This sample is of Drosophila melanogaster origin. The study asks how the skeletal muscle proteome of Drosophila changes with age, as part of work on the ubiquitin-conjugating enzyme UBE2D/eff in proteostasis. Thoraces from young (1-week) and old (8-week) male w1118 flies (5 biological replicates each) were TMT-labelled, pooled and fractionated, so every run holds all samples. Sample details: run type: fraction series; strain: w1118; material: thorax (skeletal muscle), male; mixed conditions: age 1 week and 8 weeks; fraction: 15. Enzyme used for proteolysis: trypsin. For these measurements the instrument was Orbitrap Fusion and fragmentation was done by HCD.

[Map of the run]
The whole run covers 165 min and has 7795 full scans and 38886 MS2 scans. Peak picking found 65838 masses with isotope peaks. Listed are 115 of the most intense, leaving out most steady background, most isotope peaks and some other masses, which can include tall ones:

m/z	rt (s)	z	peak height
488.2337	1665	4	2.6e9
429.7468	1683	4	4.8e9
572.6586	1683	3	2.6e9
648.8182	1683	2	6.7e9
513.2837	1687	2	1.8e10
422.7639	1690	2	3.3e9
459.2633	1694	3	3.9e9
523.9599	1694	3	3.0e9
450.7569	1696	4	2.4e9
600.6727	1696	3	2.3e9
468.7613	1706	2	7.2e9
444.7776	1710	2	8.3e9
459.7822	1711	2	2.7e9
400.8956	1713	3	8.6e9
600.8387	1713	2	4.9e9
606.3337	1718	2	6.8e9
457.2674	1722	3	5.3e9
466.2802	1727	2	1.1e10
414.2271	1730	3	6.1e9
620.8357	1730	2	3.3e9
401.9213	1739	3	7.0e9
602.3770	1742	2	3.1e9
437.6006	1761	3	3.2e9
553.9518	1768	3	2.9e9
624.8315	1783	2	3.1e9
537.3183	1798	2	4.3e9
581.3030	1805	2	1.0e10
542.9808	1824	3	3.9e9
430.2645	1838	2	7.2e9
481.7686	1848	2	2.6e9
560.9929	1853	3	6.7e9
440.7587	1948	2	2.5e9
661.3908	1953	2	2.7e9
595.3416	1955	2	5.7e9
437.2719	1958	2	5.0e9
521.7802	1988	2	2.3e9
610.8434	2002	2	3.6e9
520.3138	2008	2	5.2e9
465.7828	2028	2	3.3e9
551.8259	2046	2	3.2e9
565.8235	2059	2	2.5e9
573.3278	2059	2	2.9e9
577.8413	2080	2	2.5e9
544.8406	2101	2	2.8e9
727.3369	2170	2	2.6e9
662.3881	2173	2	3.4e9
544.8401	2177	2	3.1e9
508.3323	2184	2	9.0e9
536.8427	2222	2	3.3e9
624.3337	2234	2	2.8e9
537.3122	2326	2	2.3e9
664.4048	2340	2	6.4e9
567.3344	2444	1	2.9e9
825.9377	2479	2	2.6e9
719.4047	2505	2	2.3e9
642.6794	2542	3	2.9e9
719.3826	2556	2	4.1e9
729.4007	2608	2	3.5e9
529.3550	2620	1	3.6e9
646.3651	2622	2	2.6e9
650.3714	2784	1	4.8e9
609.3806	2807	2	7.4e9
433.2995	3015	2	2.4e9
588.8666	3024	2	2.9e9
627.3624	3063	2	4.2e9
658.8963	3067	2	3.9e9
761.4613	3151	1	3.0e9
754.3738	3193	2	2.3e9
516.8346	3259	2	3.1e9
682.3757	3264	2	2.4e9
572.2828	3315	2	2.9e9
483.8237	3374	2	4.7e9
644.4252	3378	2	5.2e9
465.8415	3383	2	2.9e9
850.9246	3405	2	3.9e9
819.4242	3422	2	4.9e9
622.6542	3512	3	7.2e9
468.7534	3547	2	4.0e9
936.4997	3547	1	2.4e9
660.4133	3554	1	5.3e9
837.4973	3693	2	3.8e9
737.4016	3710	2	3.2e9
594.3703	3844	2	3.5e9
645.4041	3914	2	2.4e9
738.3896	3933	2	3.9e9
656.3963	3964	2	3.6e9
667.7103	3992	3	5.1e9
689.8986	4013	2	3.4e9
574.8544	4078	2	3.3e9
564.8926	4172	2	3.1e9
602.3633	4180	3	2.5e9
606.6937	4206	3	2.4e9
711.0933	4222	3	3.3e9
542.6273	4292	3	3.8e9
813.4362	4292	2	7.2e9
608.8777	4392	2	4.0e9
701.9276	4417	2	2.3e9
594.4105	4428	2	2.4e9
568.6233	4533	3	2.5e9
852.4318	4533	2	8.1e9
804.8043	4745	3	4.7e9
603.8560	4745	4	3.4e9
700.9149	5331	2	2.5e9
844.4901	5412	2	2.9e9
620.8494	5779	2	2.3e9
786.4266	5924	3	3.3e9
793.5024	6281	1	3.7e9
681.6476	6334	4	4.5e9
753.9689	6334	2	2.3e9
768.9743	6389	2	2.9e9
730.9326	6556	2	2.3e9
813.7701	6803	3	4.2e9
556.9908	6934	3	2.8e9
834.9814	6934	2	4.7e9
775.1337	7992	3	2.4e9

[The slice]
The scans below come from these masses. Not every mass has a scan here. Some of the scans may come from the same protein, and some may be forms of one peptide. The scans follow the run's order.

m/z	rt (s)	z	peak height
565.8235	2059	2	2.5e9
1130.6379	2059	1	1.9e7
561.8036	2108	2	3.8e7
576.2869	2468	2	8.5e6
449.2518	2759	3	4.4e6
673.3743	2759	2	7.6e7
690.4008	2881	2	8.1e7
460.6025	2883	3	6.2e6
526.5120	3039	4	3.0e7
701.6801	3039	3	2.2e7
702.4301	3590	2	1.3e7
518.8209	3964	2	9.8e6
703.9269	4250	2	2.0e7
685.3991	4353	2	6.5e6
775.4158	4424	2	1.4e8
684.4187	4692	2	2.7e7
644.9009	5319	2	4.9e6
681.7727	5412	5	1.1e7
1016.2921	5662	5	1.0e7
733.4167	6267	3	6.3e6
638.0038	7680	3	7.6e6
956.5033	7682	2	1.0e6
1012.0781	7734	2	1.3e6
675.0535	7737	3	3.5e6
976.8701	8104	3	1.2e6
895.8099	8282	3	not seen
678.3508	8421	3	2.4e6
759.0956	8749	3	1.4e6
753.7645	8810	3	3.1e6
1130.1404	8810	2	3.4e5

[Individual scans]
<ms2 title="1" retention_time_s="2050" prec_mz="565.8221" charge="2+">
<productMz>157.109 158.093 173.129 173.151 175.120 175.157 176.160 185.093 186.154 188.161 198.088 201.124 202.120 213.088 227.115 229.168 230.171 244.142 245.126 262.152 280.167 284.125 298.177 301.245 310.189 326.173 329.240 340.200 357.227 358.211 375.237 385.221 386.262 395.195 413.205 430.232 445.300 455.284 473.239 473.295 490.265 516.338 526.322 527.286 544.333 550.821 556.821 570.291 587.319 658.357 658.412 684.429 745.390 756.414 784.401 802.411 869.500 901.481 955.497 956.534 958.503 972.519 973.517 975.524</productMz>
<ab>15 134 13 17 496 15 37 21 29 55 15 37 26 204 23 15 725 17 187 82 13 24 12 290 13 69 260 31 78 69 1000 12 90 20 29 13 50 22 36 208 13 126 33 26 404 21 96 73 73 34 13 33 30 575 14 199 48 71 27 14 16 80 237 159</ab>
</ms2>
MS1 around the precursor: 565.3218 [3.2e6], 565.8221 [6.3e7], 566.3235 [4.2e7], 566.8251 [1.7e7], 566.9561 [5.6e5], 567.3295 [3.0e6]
Candidates:
1. (tmt)-VGSAPDLSR (confidence 99%)
Source protein: CG7409 (Dmel\CG7409, Q9VSA9)
Ions assigned:
y1-H2O	157.109
y1-NH3	158.093
LS-CO internal	173.129
y1	175.120
PD-CO internal	185.093
LS internal	201.124
PD internal	213.088
cleaved tag	230.171
y2-H2O	244.142
y2-NH3	245.126
y2	262.152
APD internal	284.125
a1	301.245
PDL internal	326.173
b1	329.240
y3-H2O	357.227
y3-NH3	358.211
y3	375.237
b2	386.262
PDLS internal	413.205
a3	445.300
b3-H2O	455.284
y4-NH3	473.239
b3	473.295
y4	490.265
a4	516.338
b4-H2O	526.322
b4	544.333
precursor-H2O++	556.821
y5-NH3	570.291
y5	587.319
y6	658.357
y7	745.390
b6	756.414
y8-H2O	784.401
y8	802.411
b7	869.500
b8	956.534

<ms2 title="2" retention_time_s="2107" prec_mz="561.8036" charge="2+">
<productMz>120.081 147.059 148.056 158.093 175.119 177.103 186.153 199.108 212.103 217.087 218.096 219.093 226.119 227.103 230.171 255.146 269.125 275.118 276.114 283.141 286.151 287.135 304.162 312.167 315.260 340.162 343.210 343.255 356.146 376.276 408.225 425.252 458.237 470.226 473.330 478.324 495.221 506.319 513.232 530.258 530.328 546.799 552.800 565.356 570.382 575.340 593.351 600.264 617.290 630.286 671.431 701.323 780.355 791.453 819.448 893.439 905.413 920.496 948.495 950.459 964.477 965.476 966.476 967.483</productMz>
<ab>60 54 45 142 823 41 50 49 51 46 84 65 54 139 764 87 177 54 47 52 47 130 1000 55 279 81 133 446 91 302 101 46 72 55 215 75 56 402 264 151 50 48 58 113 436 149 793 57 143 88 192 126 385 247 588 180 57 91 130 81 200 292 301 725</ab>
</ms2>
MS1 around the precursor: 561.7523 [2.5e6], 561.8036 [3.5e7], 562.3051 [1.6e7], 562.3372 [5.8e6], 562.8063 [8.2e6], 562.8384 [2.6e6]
Candidates:
1. (tmt)-LYSPEER (confidence 35%)
2. (tmt)-YLSPEER (confidence 30%)
Ions assigned (first sequence):
y1-NH3	158.093
y1	175.119
PE-CO internal	199.108
PE internal	227.103
cleaved tag	230.171
y2-H2O	286.151
y2-NH3	287.135
y2	304.162
a1	315.260
b1	343.255
PEE internal	356.146
a2	478.324
b2	506.319
y4-NH3	513.232
y4	530.258
precursor-H2O++	552.800
a3	565.356
b3-H2O	575.340
b3	593.351
y5-NH3	600.264
y5	617.290
y6	780.355
a5	791.453
b5	819.448
a6	920.496
b6	948.495

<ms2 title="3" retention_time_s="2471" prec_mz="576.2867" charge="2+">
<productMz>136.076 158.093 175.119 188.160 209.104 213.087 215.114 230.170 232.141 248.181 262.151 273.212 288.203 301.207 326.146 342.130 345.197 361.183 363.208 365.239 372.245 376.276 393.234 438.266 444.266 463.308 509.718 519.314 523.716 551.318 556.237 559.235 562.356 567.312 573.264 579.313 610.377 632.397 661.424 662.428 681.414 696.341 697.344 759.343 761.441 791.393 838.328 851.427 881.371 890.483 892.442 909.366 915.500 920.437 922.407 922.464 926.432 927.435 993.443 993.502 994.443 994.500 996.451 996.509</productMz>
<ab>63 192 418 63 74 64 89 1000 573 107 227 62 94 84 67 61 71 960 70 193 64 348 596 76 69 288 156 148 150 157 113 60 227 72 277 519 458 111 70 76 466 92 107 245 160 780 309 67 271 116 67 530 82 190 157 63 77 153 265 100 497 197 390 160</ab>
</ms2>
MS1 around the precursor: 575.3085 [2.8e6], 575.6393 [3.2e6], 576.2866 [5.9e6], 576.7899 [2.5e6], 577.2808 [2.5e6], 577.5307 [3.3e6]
Candidates:
1. (tmt)-YWPDEGR (confidence 98%)
Source protein: Tyrosine-protein phosphatase corkscrew (csw-RB, L7XAI0)
Ions assigned:
imm. Y	136.076
y1-NH3	158.093
y1	175.119
y2-NH3	215.114
cleaved tag	230.170
y2	232.141
PDE internal	342.130
y3	361.183
a1	365.239
b1	393.234
a2	551.318
y5-NH3	556.237
y5	573.264
b2	579.313
y6	759.343
b4	791.393
a5	892.442
b5	920.437

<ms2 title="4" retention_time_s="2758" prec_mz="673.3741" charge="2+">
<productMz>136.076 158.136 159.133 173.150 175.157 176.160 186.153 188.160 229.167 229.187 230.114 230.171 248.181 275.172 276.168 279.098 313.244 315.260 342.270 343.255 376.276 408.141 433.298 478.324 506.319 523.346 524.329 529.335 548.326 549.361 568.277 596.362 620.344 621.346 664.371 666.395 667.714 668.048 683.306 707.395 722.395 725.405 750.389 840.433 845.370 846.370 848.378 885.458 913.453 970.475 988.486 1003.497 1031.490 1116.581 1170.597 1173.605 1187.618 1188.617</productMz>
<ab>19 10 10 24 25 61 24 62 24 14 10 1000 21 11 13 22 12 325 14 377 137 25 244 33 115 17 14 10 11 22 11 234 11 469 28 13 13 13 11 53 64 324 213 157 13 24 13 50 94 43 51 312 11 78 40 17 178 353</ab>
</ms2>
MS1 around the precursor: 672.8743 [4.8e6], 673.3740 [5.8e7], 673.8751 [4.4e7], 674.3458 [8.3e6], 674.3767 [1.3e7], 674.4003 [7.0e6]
Candidates:
1. (tmt)-IYDEYGK(tmt) (confidence 99%)
Source protein: DnaJ-related co-chaperone MRJ (mrj, Q7JUZ6)
Ions assigned:
imm. Y	136.076
cleaved tag	230.171
YD internal	279.098
a1	315.260
b1	343.255
y1	376.276
YDE internal	408.141
y2	433.298
a2	478.324
b2	506.319
y3	596.362
b3	621.346
precursor-H2O++	664.371
y4-H2O	707.395
a4	722.395
y4	725.405
b4	750.389
y5	840.433
a5	885.458
b5	913.453
b6	970.475
y6	1003.497

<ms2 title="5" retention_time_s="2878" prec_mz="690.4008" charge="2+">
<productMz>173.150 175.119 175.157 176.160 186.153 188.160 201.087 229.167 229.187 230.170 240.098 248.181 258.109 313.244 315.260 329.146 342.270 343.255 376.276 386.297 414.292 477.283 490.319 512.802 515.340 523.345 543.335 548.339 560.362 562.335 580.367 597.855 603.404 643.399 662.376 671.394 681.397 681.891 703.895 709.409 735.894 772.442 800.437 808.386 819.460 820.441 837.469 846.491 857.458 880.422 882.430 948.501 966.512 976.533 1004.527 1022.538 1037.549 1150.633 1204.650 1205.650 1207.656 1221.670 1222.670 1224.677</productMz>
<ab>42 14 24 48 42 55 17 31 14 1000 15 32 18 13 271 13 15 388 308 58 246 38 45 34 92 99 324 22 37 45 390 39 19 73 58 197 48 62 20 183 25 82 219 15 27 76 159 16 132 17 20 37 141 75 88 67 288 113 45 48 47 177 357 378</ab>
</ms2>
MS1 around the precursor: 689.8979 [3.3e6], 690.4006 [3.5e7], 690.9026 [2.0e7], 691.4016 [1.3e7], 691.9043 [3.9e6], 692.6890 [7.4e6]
Candidates:
1. (tmt)-LAEQEGFK(tmt) (confidence 99%)
Source protein: GH08677p (nmd, Q9VL02)
Ions assigned:
AE internal	201.087
cleaved tag	230.170
EQ-H2O internal	240.098
EQ internal	258.109
a1	315.260
AEQ internal	329.146
b1	343.255
y1	376.276
a2	386.297
b2	414.292
a3	515.340
y2	523.345
b3	543.335
y3	580.367
a4	643.399
b4	671.394
precursor-H2O++	681.397
precursor-NH3++	681.891
y4	709.409
a5	772.442
b5	800.437
y5-H2O	819.460
y5-NH3	820.441
y5	837.469
b6	857.458
y6-H2O	948.501
y6	966.512
a7	976.533
b7	1004.527
y7	1037.549

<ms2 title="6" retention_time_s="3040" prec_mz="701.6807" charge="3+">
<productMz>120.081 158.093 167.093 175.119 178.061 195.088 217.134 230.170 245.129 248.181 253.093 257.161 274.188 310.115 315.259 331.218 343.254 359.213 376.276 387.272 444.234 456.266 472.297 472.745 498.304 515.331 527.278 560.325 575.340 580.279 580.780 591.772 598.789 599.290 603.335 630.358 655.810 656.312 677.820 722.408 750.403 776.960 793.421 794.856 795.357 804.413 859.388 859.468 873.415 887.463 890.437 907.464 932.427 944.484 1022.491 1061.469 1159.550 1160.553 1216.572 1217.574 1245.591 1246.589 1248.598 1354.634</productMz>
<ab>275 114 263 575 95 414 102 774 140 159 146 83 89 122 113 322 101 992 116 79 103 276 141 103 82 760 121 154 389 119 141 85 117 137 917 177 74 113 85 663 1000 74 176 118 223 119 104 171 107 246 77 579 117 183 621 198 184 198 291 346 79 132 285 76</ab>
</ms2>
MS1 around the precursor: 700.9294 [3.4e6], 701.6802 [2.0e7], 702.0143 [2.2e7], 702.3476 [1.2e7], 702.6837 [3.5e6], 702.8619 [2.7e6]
Candidates:
1. (tmt)-EPFFHGHDNYDQLVR (confidence 99%)
Source protein: Casein kinase II subunit alpha (CkIIalpha, P08181)
Ions assigned:
imm. F	120.081
y1-NH3	158.093
HG-CO internal	167.093
y1	175.119
HG internal	195.088
PF-CO internal	217.134
cleaved tag	230.170
PF internal	245.129
HD internal	253.093
y2-NH3	257.161
y2	274.188
GHD internal	310.115
a1	331.218
b1	359.213
y3	387.272
b5++	444.234
b2	456.266
b6++	472.745
y4-NH3	498.304
y4	515.331
a3	575.340
y9++	580.279
y9++ M+1	580.780
b8++	598.789
b8++ M+1	599.290
b3	603.335
y5	630.358
b9++	655.810
b9++ M+1	656.312
a4	722.408
b4	750.403
y6	793.421
b11++	794.856
b11++ M+1	795.357
a5	859.468
b5	887.463
y7-NH3	890.437
y7	907.464
b6	944.484
y8	1022.491
y9	1159.550
y9 M+1	1160.553
y10	1216.572
y10 M+1	1217.574

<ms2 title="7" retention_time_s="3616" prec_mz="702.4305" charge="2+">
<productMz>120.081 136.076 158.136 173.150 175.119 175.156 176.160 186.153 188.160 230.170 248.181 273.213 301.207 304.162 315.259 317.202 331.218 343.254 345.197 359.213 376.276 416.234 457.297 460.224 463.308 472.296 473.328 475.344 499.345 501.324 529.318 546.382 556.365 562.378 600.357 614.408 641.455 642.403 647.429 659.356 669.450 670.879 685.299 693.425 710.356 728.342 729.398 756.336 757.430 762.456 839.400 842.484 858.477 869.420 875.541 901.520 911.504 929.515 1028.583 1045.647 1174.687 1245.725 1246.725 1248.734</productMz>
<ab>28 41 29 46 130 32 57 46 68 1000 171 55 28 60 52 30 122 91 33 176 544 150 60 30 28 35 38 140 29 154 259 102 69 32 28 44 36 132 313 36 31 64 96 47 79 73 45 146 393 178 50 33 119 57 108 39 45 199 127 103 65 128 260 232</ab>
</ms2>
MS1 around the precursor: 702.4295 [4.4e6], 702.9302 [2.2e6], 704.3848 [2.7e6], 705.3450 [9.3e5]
Candidates:
1. (tmt)-EGLIDTAVK(tmt) (confidence 99%)
Source protein: DNA-directed RNA polymerase I subunit RPA1 (RpI1, P91875) (or a close relative)
Ions assigned:
cleaved tag	230.170
a1	331.218
b1	359.213
y1	376.276
b2	416.234
y2	475.344
a3	501.324
b3	529.318
y3	546.382
a4	614.408
b4	642.403
y4	647.429
precursor-H2O++	693.425
b5	757.430
y5	762.456
b6	858.477
y6	875.541
a7	901.520
b7-H2O	911.504
b7	929.515
b8	1028.583
y8	1045.647

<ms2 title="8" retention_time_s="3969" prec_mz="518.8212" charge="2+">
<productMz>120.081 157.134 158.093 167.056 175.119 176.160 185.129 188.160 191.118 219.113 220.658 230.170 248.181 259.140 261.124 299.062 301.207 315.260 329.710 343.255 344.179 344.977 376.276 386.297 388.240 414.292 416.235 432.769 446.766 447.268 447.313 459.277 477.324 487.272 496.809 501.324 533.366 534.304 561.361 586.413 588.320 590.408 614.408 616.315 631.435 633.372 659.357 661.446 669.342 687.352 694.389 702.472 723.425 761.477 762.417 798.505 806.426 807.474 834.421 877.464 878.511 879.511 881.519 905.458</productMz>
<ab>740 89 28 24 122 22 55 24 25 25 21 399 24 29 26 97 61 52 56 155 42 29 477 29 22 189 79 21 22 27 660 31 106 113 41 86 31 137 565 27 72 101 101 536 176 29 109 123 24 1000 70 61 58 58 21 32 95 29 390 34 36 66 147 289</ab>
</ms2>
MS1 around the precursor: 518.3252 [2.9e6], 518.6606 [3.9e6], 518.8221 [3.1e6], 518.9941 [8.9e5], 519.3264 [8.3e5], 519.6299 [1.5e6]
Candidates:
1. (tmt)-IGTIFTR (confidence 85%)
2. (tmt)-ILSAFTR (confidence 10%)
Source protein: Small ribosomal subunit protein mS23 (mRpS23, Q8IP62)
Ions assigned (first sequence):
imm. F	120.081
y1-NH3	158.093
y1	175.119
cleaved tag	230.170
y2-NH3	259.140
a1	315.260
b1	343.255
b3	501.324
a4	586.413
b4	614.408
y6	694.389
b5	761.477
Probable second peptide in the scan: (tmt)-AIFPPHALTK(tmt), 3+, precursor 518.33. Ions: y1 376.276, b2 414.292, y2 477.324, b3 561.361, y3 590.408, y4 661.446, y5 798.505

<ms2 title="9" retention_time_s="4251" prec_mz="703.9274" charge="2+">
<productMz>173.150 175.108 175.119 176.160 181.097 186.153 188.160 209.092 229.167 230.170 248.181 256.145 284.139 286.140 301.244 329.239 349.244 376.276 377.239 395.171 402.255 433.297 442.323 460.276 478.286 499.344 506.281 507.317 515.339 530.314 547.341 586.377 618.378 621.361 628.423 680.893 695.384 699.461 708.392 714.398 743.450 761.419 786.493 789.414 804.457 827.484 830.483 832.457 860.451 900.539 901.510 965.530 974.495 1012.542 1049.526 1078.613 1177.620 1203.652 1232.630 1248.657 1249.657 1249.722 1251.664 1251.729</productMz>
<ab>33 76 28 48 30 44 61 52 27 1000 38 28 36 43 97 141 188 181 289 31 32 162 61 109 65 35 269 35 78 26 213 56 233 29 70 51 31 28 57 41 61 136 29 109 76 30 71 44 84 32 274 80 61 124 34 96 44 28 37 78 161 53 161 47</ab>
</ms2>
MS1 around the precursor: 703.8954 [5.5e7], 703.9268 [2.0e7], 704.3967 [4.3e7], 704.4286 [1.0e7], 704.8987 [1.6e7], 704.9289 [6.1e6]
Candidates:
1. (tmt)-VLGSLSNMK(tmt) (confidence 99%)
Source protein: Neprilysin-2 (Nep2, A0A0B4K692)
Ions assigned:
cleaved tag	230.170
a1	301.244
b1	329.239
y1	376.276
b2	442.323
b3	499.344
y2	507.317
b4	586.377
y3	621.361
b5	699.461
y4	708.392
b6	786.493
b7	900.539
y7	965.530
y8	1078.613

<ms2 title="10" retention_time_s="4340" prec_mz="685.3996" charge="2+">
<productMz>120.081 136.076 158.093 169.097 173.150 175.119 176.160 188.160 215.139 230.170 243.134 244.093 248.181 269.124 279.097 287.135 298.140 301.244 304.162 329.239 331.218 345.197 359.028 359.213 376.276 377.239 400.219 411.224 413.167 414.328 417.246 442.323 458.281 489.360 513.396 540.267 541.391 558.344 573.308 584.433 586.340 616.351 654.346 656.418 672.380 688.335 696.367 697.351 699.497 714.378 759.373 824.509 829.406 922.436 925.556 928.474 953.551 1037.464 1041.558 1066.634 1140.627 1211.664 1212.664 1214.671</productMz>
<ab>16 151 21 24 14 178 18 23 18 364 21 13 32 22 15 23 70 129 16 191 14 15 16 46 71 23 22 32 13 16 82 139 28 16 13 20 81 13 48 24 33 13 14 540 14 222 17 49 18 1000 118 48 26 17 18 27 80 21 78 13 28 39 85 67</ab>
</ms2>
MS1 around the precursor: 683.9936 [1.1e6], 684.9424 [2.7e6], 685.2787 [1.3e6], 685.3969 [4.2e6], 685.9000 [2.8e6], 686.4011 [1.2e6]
Candidates:
1. (tmt)-VLVDPAELER (confidence 99%)
Source protein: Patj homolog (Patj, Q9NB04)
Ions assigned:
y1-NH3	158.093
PA internal	169.097
y1	175.119
EL-CO internal	215.139
cleaved tag	230.170
EL internal	243.134
y2-NH3	287.135
PAE internal	298.140
a1	301.244
y2	304.162
b1	329.239
y3-NH3	400.219
PAEL internal	411.224
DPAE internal	413.167
a2	414.328
y3	417.246
b2	442.323
a3	513.396
PAELE internal	540.267
b3	541.391
b4	656.418
y6-H2O	696.367
y6-NH3	697.351
y6	714.378
b6	824.509
y7	829.406
a7	925.556
y8	928.474
b7	953.551
y9	1041.558
b8	1066.634

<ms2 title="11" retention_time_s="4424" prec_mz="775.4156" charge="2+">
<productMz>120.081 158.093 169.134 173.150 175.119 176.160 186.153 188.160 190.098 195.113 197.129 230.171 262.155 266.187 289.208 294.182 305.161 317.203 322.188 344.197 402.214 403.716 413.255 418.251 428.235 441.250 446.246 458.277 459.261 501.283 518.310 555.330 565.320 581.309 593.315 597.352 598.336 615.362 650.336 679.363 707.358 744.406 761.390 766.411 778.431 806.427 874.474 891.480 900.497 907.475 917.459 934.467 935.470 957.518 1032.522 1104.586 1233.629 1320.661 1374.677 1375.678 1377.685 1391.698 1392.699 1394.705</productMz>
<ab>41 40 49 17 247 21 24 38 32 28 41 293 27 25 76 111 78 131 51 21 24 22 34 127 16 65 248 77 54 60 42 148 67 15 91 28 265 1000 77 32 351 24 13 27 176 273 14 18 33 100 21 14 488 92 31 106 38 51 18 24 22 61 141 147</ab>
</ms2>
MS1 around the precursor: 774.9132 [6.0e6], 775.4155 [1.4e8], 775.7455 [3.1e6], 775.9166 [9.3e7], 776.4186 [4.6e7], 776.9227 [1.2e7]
Candidates:
1. (tmt)-SEFGGVEPPVFR (confidence 99%)
Source protein: Angiotensin-converting enzyme-related protein (Acer, Q9VLJ6)
Ions assigned:
imm. F	120.081
y1-NH3	158.093
PV-CO internal	169.134
y1	175.119
PP internal	195.113
PV internal	197.129
cleaved tag	230.171
a1	289.208
PPV internal	294.182
y2-NH3	305.161
b1	317.203
y2	322.188
PVF internal	344.197
a2	418.251
b2-H2O	428.235
PPVF internal	441.250
b2	446.246
y4-NH3	501.283
y4	518.310
a3	565.320
b3	593.315
y5-NH3	598.336
y5	615.362
b4	650.336
a5	679.363
b5	707.358
y6	744.406
precursor-H2O++	766.411
a6	778.431
b6	806.427
y8	900.497
a7	907.475
b7-H2O	917.459
b7	935.470
y9	957.518
b8	1032.522
y10	1104.586
y11	1233.629

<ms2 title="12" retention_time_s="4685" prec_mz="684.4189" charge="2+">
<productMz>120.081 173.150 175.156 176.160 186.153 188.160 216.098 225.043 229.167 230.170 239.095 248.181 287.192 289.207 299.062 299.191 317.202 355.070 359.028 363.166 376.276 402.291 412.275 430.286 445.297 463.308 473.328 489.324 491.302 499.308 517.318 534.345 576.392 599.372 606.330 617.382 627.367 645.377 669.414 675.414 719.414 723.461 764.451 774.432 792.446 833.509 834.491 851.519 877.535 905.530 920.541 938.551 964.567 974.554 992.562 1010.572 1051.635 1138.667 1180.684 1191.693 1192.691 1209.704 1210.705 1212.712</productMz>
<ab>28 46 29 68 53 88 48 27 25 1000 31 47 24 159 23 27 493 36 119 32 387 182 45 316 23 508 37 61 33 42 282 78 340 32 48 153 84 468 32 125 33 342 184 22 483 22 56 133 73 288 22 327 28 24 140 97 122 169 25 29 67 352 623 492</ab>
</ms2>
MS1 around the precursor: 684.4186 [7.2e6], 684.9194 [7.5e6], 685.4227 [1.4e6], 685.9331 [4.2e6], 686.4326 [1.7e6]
Candidates:
1. (tmt)-SLSQFLSK(tmt) (confidence 99%)
Source protein: Angiotensin-converting enzyme-related protein (Acer, Q9VLJ6)
Ions assigned:
imm. F	120.081
SQ internal	216.098
cleaved tag	230.170
a1	289.207
b1	317.202
SQF internal	363.166
y1	376.276
a2	402.291
b2-H2O	412.275
b2	430.286
y2-H2O	445.297
y2	463.308
a3	489.324
b3-H2O	499.308
b3	517.318
y3	576.392
a4	617.382
b4-H2O	627.367
b4	645.377
precursor-H2O++	675.414
y4	723.461
a5	764.451
b5-H2O	774.432
b5	792.446
y5-H2O	833.509
y5-NH3	834.491
y5	851.519
a6	877.535
b6	905.530
y6-H2O	920.541
y6	938.551
a7	964.567
b7-H2O	974.554
b7	992.562
y7	1051.635

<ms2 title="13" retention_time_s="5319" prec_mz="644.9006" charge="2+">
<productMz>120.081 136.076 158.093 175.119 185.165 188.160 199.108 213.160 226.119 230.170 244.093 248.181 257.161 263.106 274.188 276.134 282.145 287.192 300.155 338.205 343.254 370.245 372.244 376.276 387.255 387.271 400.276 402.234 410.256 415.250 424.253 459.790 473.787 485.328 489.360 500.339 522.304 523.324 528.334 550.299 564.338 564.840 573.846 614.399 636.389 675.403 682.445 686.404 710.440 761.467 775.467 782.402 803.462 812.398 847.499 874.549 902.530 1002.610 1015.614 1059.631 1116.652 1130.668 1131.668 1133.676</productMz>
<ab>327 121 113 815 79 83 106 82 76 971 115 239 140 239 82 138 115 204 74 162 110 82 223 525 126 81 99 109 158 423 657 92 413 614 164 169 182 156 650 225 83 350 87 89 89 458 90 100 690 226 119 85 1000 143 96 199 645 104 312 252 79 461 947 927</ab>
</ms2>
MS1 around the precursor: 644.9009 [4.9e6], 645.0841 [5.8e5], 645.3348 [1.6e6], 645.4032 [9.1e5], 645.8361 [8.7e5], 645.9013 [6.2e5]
Candidates:
1. (tmt)-GQIFQVLVR (confidence 99%)
Source protein: GH08677p (nmd, Q9VL02)
Ions assigned:
imm. F	120.081
y1-NH3	158.093
y1	175.119
cleaved tag	230.170
y2-NH3	257.161
y2	274.188
b1	287.192
y3-NH3	370.245
a2	387.255
y3	387.271
b2	415.250
a3	500.339
b3	528.334
y5	614.399
precursor-NH3++	636.389
b4	675.403
y6	761.467
a5	775.467
b5	803.462
y7	874.549
b6	902.530
y8	1002.610
b7	1015.614

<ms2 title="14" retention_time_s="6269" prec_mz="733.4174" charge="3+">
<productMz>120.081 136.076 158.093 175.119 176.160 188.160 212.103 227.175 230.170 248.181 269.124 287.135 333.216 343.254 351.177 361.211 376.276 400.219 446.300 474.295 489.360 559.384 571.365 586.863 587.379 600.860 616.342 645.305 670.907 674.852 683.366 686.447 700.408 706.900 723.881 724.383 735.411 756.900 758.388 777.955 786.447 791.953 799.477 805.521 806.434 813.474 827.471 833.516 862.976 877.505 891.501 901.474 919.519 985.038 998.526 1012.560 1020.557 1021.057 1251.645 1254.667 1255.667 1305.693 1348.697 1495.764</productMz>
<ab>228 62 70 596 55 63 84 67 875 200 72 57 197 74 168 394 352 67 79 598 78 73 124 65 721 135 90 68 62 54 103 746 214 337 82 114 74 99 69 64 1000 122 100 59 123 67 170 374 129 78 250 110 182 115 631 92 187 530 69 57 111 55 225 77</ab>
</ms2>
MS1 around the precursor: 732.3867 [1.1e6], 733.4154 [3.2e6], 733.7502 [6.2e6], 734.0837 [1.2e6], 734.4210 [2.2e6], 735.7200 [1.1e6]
Candidates:
1. (tmt)-MLIVFPNRPDGLAQLER (confidence 99%)
Source protein: RE27547p (Spn43Ad, Q8SYY7)
Ions assigned:
imm. F	120.081
y1-NH3	158.093
y1	175.119
PN internal	212.103
LI internal	227.175
cleaved tag	230.170
y2-NH3	287.135
a1	333.216
b1	361.211
y3-NH3	400.219
a2	446.300
b2	474.295
a3	559.384
b3	587.379
b8++	600.860
y5	616.342
y12-NH3++	674.852
y12++	683.366
b4	686.447
b10++	706.900
b11++	735.411
y13++	756.900
y7	786.447
b12++	791.953
a5	805.521
y14++	806.434
b13++	827.471
b5	833.516
y15++	862.976
b14++	891.501
y8	901.474
y16++	919.519
y9	998.526
b16++	1012.560
y11-NH3	1251.645
y12-NH3	1348.697
y13-NH3	1495.764

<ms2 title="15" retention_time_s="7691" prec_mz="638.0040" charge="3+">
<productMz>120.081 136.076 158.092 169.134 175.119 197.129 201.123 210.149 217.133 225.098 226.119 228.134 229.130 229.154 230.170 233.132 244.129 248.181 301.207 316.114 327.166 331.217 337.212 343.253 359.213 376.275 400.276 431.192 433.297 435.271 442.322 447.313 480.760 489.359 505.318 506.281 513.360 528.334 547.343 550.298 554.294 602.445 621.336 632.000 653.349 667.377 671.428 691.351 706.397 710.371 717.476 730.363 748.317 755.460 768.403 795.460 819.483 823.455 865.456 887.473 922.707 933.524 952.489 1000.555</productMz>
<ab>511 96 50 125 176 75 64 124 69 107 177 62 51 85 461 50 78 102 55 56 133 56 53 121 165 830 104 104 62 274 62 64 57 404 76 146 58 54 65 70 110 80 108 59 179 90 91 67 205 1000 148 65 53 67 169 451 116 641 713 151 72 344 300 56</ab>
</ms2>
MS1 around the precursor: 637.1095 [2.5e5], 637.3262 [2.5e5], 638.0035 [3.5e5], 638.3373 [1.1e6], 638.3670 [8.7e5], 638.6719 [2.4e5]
Candidates:
1. (tmt)-EFFGIHSPFADLFR (confidence 99%)
Source protein: DnaJ-related co-chaperone MRJ (mrj, Q7JUZ6)
Ions assigned:
imm. F	120.081
y1-NH3	158.092
y1	175.119
HS internal	225.098
cleaved tag	230.170
a1	331.217
b1	359.213
PFAD internal	431.192
y3	435.271
b6++	480.760
b2	506.281
y4	550.298
y5	621.336
precursor-H2O+++	632.000
b3	653.349
b4	710.371
b11-H2O++	730.363
y6	768.403
a5	795.460
b5	823.455
y7	865.456
y8	952.489

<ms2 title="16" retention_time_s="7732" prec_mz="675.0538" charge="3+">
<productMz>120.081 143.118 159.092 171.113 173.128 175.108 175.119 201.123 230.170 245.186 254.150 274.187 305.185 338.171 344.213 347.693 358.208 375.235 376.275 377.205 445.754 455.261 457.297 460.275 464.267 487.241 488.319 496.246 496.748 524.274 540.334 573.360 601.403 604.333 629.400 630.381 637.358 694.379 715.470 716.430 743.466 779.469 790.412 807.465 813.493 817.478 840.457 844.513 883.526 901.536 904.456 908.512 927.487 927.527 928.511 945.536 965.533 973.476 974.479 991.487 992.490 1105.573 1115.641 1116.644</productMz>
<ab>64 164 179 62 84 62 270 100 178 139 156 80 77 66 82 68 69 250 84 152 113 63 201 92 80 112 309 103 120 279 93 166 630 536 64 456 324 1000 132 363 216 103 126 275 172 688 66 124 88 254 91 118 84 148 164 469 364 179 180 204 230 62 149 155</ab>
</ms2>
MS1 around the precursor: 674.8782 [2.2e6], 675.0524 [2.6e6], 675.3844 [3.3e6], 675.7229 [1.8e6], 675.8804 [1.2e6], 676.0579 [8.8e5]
Candidates:
1. (tmt)-M(ox)FLGLTGLQTDILTVR (confidence 99%)
Source protein: Proteasome subunit beta type-3 (Prosbeta3, Q9XYN7)
Ions assigned:
imm. F	120.081
LG-CO internal	143.118
LG internal	171.113
TV-CO internal	173.128
y1	175.119
TV internal	201.123
cleaved tag	230.170
y2	274.187
y3-NH3	358.208
y3	375.235
b1	377.205
b2-CH4SO	460.275
y8-H2O++	464.267
y4	488.319
b2	524.274
b3-CH4SO	573.360
y5	601.403
b4-CH4SO	630.381
b3	637.358
b4	694.379
y6	716.430
b5-CH4SO	743.466
a5	779.469
b5	807.465
y7	817.478
b6-CH4SO	844.513
b7-CH4SO	901.536
b6	908.512
y8-H2O	927.527
y8-NH3	928.511
y8	945.536
b7	965.533
y10	1115.641
y10 M+1	1116.644

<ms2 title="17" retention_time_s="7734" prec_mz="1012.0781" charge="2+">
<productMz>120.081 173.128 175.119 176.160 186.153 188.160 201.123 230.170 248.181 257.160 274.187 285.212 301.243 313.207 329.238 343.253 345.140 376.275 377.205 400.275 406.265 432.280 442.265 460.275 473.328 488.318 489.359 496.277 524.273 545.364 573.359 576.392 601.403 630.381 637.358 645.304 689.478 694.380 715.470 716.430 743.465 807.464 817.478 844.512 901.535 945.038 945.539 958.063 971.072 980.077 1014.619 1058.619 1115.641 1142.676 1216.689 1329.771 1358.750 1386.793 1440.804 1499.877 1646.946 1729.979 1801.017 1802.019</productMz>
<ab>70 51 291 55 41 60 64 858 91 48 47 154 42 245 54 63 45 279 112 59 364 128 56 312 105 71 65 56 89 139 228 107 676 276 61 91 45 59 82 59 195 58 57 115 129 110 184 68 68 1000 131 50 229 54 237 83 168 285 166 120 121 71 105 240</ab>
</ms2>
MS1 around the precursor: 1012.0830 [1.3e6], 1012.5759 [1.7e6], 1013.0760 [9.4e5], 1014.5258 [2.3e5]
The same neutral mass as scan 16, at another charge and at about the same time. Recurring here: that scan's y1, y2, y4, y5, y6, y7, y8 and y10.
Candidates:
1. (tmt)-M(ox)FLGLTGLQTDILTVR (confidence 99%)
Source protein: Proteasome subunit beta type-3 (Prosbeta3, Q9XYN7)
Ions assigned:
imm. F	120.081
y1	175.119
cleaved tag	230.170
y2-NH3	257.160
y2	274.187
QTD internal	345.140
b1	377.205
b2-CH4SO	460.275
y4	488.318
a2	496.277
b2	524.273
b3-CH4SO	573.359
y5	601.403
b4-CH4SO	630.381
b3	637.358
b4	694.380
y6	716.430
b5-CH4SO	743.465
b5	807.464
y7	817.478
b6-CH4SO	844.512
b7-CH4SO	901.535
y8	945.539
precursor-CH4SO++	980.077
b8-CH4SO	1014.619
y9	1058.619
y10	1115.641
b9-CH4SO	1142.676
y11	1216.689
y12	1329.771
b11-CH4SO	1358.750
y13	1386.793
y14	1499.877
y15	1646.946

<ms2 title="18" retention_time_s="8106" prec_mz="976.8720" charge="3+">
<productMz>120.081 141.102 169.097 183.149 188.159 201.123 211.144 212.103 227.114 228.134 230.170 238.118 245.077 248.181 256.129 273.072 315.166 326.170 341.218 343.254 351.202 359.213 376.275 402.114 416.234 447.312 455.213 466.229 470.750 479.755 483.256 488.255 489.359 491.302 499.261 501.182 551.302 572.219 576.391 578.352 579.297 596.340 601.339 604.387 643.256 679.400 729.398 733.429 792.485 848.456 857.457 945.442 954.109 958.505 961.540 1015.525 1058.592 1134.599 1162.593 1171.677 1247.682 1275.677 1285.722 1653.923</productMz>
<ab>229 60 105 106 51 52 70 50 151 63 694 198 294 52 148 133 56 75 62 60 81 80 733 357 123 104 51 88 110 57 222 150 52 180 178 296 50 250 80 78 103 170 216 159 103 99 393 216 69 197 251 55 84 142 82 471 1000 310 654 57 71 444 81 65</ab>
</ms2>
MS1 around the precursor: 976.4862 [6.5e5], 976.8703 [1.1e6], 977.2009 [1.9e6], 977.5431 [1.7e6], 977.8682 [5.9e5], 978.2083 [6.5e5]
Candidates:
1. (tmt)-EELQQTGFIPASINIPLDELDK(tmt) (confidence 99%)
Source protein: Rhodanese domain-containing protein CG4456 (CG4456, P22978)
Ions assigned:
imm. F	120.081
PA-CO internal	141.102
PA internal	169.097
IP-CO internal	183.149
SI internal	201.123
IP internal	211.144
IN internal	228.134
cleaved tag	230.170
PAS-H2O internal	238.118
DE internal	245.077
PAS internal	256.129
SIN internal	315.166
PLD internal	326.170
INI internal	341.218
b1	359.213
y1	376.275
PLDE internal	455.213
PASIN internal	483.256
b2	488.255
y2	491.302
PASINI internal	596.340
b3	601.339
y3	604.387
b4	729.398
y4	733.429
y5	848.456
b5	857.457
b6	958.505
y6	961.540
b7	1015.525
y7	1058.592
a8	1134.599
b8	1162.593
y8	1171.677
a9	1247.682
b9	1275.677
y9	1285.722
y13	1653.923

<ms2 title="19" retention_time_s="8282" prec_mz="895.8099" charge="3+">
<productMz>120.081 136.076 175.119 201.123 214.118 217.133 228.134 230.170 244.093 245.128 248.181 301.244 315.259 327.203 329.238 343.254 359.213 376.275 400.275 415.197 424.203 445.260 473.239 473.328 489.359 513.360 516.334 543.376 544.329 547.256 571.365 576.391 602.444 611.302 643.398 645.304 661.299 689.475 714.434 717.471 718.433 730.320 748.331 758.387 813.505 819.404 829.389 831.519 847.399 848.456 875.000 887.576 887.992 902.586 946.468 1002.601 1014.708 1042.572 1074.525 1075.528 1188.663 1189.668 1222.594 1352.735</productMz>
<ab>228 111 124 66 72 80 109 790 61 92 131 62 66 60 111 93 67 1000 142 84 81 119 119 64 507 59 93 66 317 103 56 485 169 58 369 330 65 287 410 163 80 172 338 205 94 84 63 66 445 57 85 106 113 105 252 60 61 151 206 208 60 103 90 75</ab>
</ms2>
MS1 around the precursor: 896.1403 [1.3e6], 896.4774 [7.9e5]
Candidates:
1. (tmt)-DSDNSVVQFLYGEDGLDILK(tmt) (confidence 99%)
Source protein: DNA-directed RNA polymerase I subunit RPA1 (RpI1, P91875)
Ions assigned:
imm. F	120.081
imm. Y	136.076
cleaved tag	230.170
VVQ internal	327.203
y1	376.275
y2	489.359
b3	547.256
y3	602.444
b4	661.299
y4	717.471
b5-H2O	730.320
b5	748.331
a6	819.404
b6-H2O	829.389
b6	847.399
y6	887.576
b7	946.468
y7	1002.601
b8	1074.525
b8 M+1	1075.528
y9	1188.663

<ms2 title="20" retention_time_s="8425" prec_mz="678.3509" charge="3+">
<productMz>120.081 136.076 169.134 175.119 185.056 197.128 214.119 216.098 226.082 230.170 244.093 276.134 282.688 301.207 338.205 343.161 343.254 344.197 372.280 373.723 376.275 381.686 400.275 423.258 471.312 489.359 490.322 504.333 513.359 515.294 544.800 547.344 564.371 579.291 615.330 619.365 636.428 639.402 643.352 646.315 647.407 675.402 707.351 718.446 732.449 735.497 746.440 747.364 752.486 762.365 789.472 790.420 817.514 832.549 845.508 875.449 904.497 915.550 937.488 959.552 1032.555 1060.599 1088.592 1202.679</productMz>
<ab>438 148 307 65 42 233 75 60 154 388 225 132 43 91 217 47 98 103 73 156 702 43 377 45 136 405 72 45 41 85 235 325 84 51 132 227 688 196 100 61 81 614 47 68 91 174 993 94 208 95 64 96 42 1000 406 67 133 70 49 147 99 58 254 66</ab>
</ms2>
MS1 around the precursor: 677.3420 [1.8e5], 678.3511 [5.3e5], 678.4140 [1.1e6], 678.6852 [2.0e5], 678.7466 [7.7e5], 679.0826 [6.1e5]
Candidates:
1. (tmt)-LFELGDQFFQSLGM(ox)R (confidence 90%)
Source protein: Angiotensin-converting enzyme-related protein (Acer, Q9VLJ6)
Ions assigned:
imm. F	120.081
y1	175.119
cleaved tag	230.170
b1	343.254
b2	490.322
y5-CH4SO	515.294
y5	579.291
b3	619.365
y6-CH4SO	643.352
y6	707.351
b4	732.449
b5	789.472
y7-CH4SO	790.420
b6	904.497
y8-CH4SO	937.488
b7	1032.555

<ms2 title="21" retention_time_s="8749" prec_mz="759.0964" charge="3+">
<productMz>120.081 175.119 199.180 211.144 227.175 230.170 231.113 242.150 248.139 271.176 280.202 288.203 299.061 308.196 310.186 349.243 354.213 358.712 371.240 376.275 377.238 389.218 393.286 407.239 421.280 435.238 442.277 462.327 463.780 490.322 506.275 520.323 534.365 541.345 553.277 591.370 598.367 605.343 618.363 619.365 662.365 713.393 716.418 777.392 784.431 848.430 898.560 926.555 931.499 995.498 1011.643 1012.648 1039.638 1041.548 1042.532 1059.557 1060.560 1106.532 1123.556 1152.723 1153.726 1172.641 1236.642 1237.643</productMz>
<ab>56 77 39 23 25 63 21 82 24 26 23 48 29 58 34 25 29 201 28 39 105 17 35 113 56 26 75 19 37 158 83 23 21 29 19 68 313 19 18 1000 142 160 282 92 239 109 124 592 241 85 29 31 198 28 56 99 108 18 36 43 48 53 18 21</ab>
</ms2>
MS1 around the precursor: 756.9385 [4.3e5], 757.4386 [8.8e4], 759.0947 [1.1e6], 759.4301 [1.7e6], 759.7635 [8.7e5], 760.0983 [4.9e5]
Candidates:
1. (tmt)-FLEPPLILQFADGVAM(ox)LR (confidence 99%)
Source protein: Aspartate--tRNA ligase, cytoplasmic (AspRS, Q9XYM1)
Ions assigned:
imm. F	120.081
y1	175.119
LI-CO internal	199.180
PL internal	211.144
LI internal	227.175
cleaved tag	230.170
LQ internal	242.150
y2-NH3	271.176
y2	288.203
PPL internal	308.196
a1	349.243
y3-CH4SO	371.240
b1	377.238
LQF internal	389.218
PPLI internal	421.280
y3	435.238
y4-CH4SO	442.277
a2	462.327
b2	490.322
y4	506.275
PPLIL internal	534.365
y5-CH4SO	541.345
y10-H2O++	553.277
a3	591.370
y6-CH4SO	598.367
y5	605.343
b3	619.365
y6	662.365
y7-CH4SO	713.393
b4	716.418
y7	777.392
y8-CH4SO	784.431
y8	848.430
a6	898.560
b6	926.555
y9-CH4SO	931.499
y9	995.498
a7	1011.643
a7 M+1	1012.648
b7	1039.638
y10-CH4SO	1059.557
y10-CH4SO M+1	1060.560
y10-NH3	1106.532
y10	1123.556
b8	1152.723
b8 M+1	1153.726
y11-CH4SO	1172.641
y11	1236.642
y11 M+1	1237.643

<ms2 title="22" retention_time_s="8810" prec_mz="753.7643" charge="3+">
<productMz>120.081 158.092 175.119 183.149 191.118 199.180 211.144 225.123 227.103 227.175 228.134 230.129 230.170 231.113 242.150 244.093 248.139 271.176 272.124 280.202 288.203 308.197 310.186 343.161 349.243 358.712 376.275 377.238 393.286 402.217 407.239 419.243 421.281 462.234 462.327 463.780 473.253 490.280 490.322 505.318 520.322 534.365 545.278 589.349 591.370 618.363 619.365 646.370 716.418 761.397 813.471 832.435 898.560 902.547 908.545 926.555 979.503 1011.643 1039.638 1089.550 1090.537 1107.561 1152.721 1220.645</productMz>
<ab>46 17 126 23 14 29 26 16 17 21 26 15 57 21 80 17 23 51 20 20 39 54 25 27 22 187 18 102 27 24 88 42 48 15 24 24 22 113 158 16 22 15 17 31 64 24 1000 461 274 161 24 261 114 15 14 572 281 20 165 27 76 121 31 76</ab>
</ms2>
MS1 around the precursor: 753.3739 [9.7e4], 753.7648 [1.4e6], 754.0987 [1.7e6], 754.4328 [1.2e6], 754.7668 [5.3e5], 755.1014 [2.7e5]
Against scan 21, this peptide measures about 16.00 Da lighter. Recurring here: scan 21's b2, b3, b4, b6, b7, b8, y1 and y2. Moved by the same mass: that scan's y3 to 419.243, y4 to 490.280, y5 to 589.349, y6 to 646.370, y7 to 761.397.
Candidates:
1. (tmt)-FLEPPLILQFADGVAMLR (confidence 99%)
Source protein: Aspartate--tRNA ligase, cytoplasmic (AspRS, Q9XYM1)
Ions assigned:
imm. F	120.081
y1-NH3	158.092
y1	175.119
PL-CO internal	183.149
LI-CO internal	199.180
PL internal	211.144
EP internal	227.103
LI internal	227.175
GVA internal	228.134
cleaved tag	230.170
LQ internal	242.150
ADG internal	244.093
y2-NH3	271.176
DGV internal	272.124
y2	288.203
PPL internal	308.197
ADGV internal	343.161
a1	349.243
b1	377.238
y3-NH3	402.217
y3	419.243
PPLI internal	421.281
a2	462.327
y4-NH3	473.253
y4	490.280
b2	490.322
PPLIL internal	534.365
y10-H2O++	545.278
y5	589.349
a3	591.370
b3	619.365
y6	646.370
b4	716.418
y7	761.397
b5	813.471
y8	832.435
a6	898.560
b6-H2O	908.545
b6	926.555
y9	979.503
a7	1011.643
b7	1039.638
y10-H2O	1089.550
y10-NH3	1090.537
y10	1107.561
b8	1152.721
y11	1220.645

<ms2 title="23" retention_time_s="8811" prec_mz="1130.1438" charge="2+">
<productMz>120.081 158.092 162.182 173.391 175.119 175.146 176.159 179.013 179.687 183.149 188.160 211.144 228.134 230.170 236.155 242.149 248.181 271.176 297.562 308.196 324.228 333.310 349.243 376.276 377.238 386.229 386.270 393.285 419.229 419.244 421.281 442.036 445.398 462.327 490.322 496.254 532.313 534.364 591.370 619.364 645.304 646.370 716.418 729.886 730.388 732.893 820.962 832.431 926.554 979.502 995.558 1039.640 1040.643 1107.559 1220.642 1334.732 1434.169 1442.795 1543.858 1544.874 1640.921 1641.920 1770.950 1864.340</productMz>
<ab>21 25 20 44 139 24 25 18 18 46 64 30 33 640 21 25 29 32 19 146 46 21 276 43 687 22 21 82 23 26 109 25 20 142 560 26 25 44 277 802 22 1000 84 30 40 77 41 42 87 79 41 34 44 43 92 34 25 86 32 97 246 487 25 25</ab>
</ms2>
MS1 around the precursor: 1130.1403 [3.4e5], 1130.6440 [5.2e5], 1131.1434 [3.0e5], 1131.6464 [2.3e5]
The same neutral mass as scan 22, at another charge and at about the same time. Shared peaks include that scan's b7, y1, y3, y6, y8, y9, y10 and y11.
Candidates:
1. (tmt)-FLEPPLILQFADGVAMLR (confidence 99%)
Source protein: Aspartate--tRNA ligase, cytoplasmic (AspRS, Q9XYM1)
Ions assigned:
imm. F	120.081
y1-NH3	158.092
y1	175.119
PL-CO internal	183.149
PL internal	211.144
GVA internal	228.134
cleaved tag	230.170
LQ internal	242.149
y2-NH3	271.176
PPL internal	308.196
PLI internal	324.228
a1	349.243
b1	377.238
y3	419.244
PPLI internal	421.281
a2	462.327
b2	490.322
PPLIL internal	534.364
a3	591.370
b3	619.364
y6	646.370
b4	716.418
y15++	820.962
y8	832.431
b6	926.554
y9	979.502
b7	1039.640
b7 M+1	1040.643
y10	1107.559
y11	1220.642
y14	1543.858
y15	1640.921

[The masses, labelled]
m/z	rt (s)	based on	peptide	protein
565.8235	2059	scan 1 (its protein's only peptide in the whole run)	(tmt)-VGSAPDLSR	CG7409 (Q9VSA9) (rests on one peptide)
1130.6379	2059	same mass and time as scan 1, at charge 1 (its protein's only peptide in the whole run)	(tmt)-VGSAPDLSR	CG7409 (Q9VSA9) (rests on one peptide)
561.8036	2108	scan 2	(tmt)-LYSPEER (only a guess)	-
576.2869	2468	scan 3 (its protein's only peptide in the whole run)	(tmt)-YWPDEGR	csw-RB (rests on one peptide)
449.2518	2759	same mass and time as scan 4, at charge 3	(tmt)-IYDEYGK(tmt)	mrj
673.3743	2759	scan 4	(tmt)-IYDEYGK(tmt)	mrj
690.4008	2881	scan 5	(tmt)-LAEQEGFK(tmt)	nmd
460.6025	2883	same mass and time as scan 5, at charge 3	(tmt)-LAEQEGFK(tmt)	nmd
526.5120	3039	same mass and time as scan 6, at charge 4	(tmt)-EPFFHGHDNYDQLVR	CkIIalpha
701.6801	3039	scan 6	(tmt)-EPFFHGHDNYDQLVR	CkIIalpha
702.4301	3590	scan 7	(tmt)-EGLIDTAVK(tmt)	RpI1 (or a close relative)
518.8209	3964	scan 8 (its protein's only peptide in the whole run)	(tmt)-IGTIFTR	mRpS23 (rests on one peptide)
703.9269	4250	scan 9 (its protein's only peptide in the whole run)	(tmt)-VLGSLSNMK(tmt)	Nep2 (rests on one peptide)
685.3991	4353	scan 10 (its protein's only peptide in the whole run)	(tmt)-VLVDPAELER	Patj (rests on one peptide)
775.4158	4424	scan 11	(tmt)-SEFGGVEPPVFR	Acer
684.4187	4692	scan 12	(tmt)-SLSQFLSK(tmt)	Acer
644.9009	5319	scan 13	(tmt)-GQIFQVLVR	nmd
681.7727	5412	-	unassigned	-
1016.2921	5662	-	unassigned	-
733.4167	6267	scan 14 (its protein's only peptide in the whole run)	(tmt)-MLIVFPNRPDGLAQLER	Spn43Ad (rests on one peptide)
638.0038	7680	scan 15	(tmt)-EFFGIHSPFADLFR	mrj
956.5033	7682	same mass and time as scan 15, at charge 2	(tmt)-EFFGIHSPFADLFR	mrj
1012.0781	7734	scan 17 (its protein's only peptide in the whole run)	(tmt)-M(ox)FLGLTGLQTDILTVR	Prosbeta3 (rests on one peptide)
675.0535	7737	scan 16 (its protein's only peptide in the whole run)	(tmt)-M(ox)FLGLTGLQTDILTVR	Prosbeta3 (rests on one peptide)
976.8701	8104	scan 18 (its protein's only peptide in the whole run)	(tmt)-EELQQTGFIPASINIPLDELDK(tmt)	CG4456 (rests on one peptide)
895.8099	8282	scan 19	(tmt)-DSDNSVVQFLYGEDGLDILK(tmt)	RpI1
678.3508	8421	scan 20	(tmt)-LFELGDQFFQSLGM(ox)R	Acer
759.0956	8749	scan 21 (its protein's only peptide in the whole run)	(tmt)-FLEPPLILQFADGVAM(ox)LR	AspRS (rests on one peptide)
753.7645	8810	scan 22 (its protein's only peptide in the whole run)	(tmt)-FLEPPLILQFADGVAMLR	AspRS (rests on one peptide)
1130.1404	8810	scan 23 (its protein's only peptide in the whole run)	(tmt)-FLEPPLILQFADGVAMLR	AspRS (rests on one peptide)

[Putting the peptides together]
- Scans 4 and 15: 2 peptides of DnaJ-related co-chaperone MRJ (mrj, Q7JUZ6). These scans cover residues 64-70 and 114-127 of its 259 residues.
- Scans 5 and 13: 2 peptides of GH08677p (nmd, Q9VL02). These scans cover residues 14-22 and 62-69 of its 369 residues.
- Scans 7 and 19: 2 peptides of DNA-directed RNA polymerase I subunit RPA1 (RpI1, P91875). These scans cover residues 951-959 and 987-1006 of its 1642 residues. 1 of the peptides could also come from a close relative.
- Scans 11, 12 and 20: 3 peptides of Angiotensin-converting enzyme-related protein (Acer, Q9VLJ6). These scans cover residues 308-322, 482-493 and 559-566 of its 630 residues.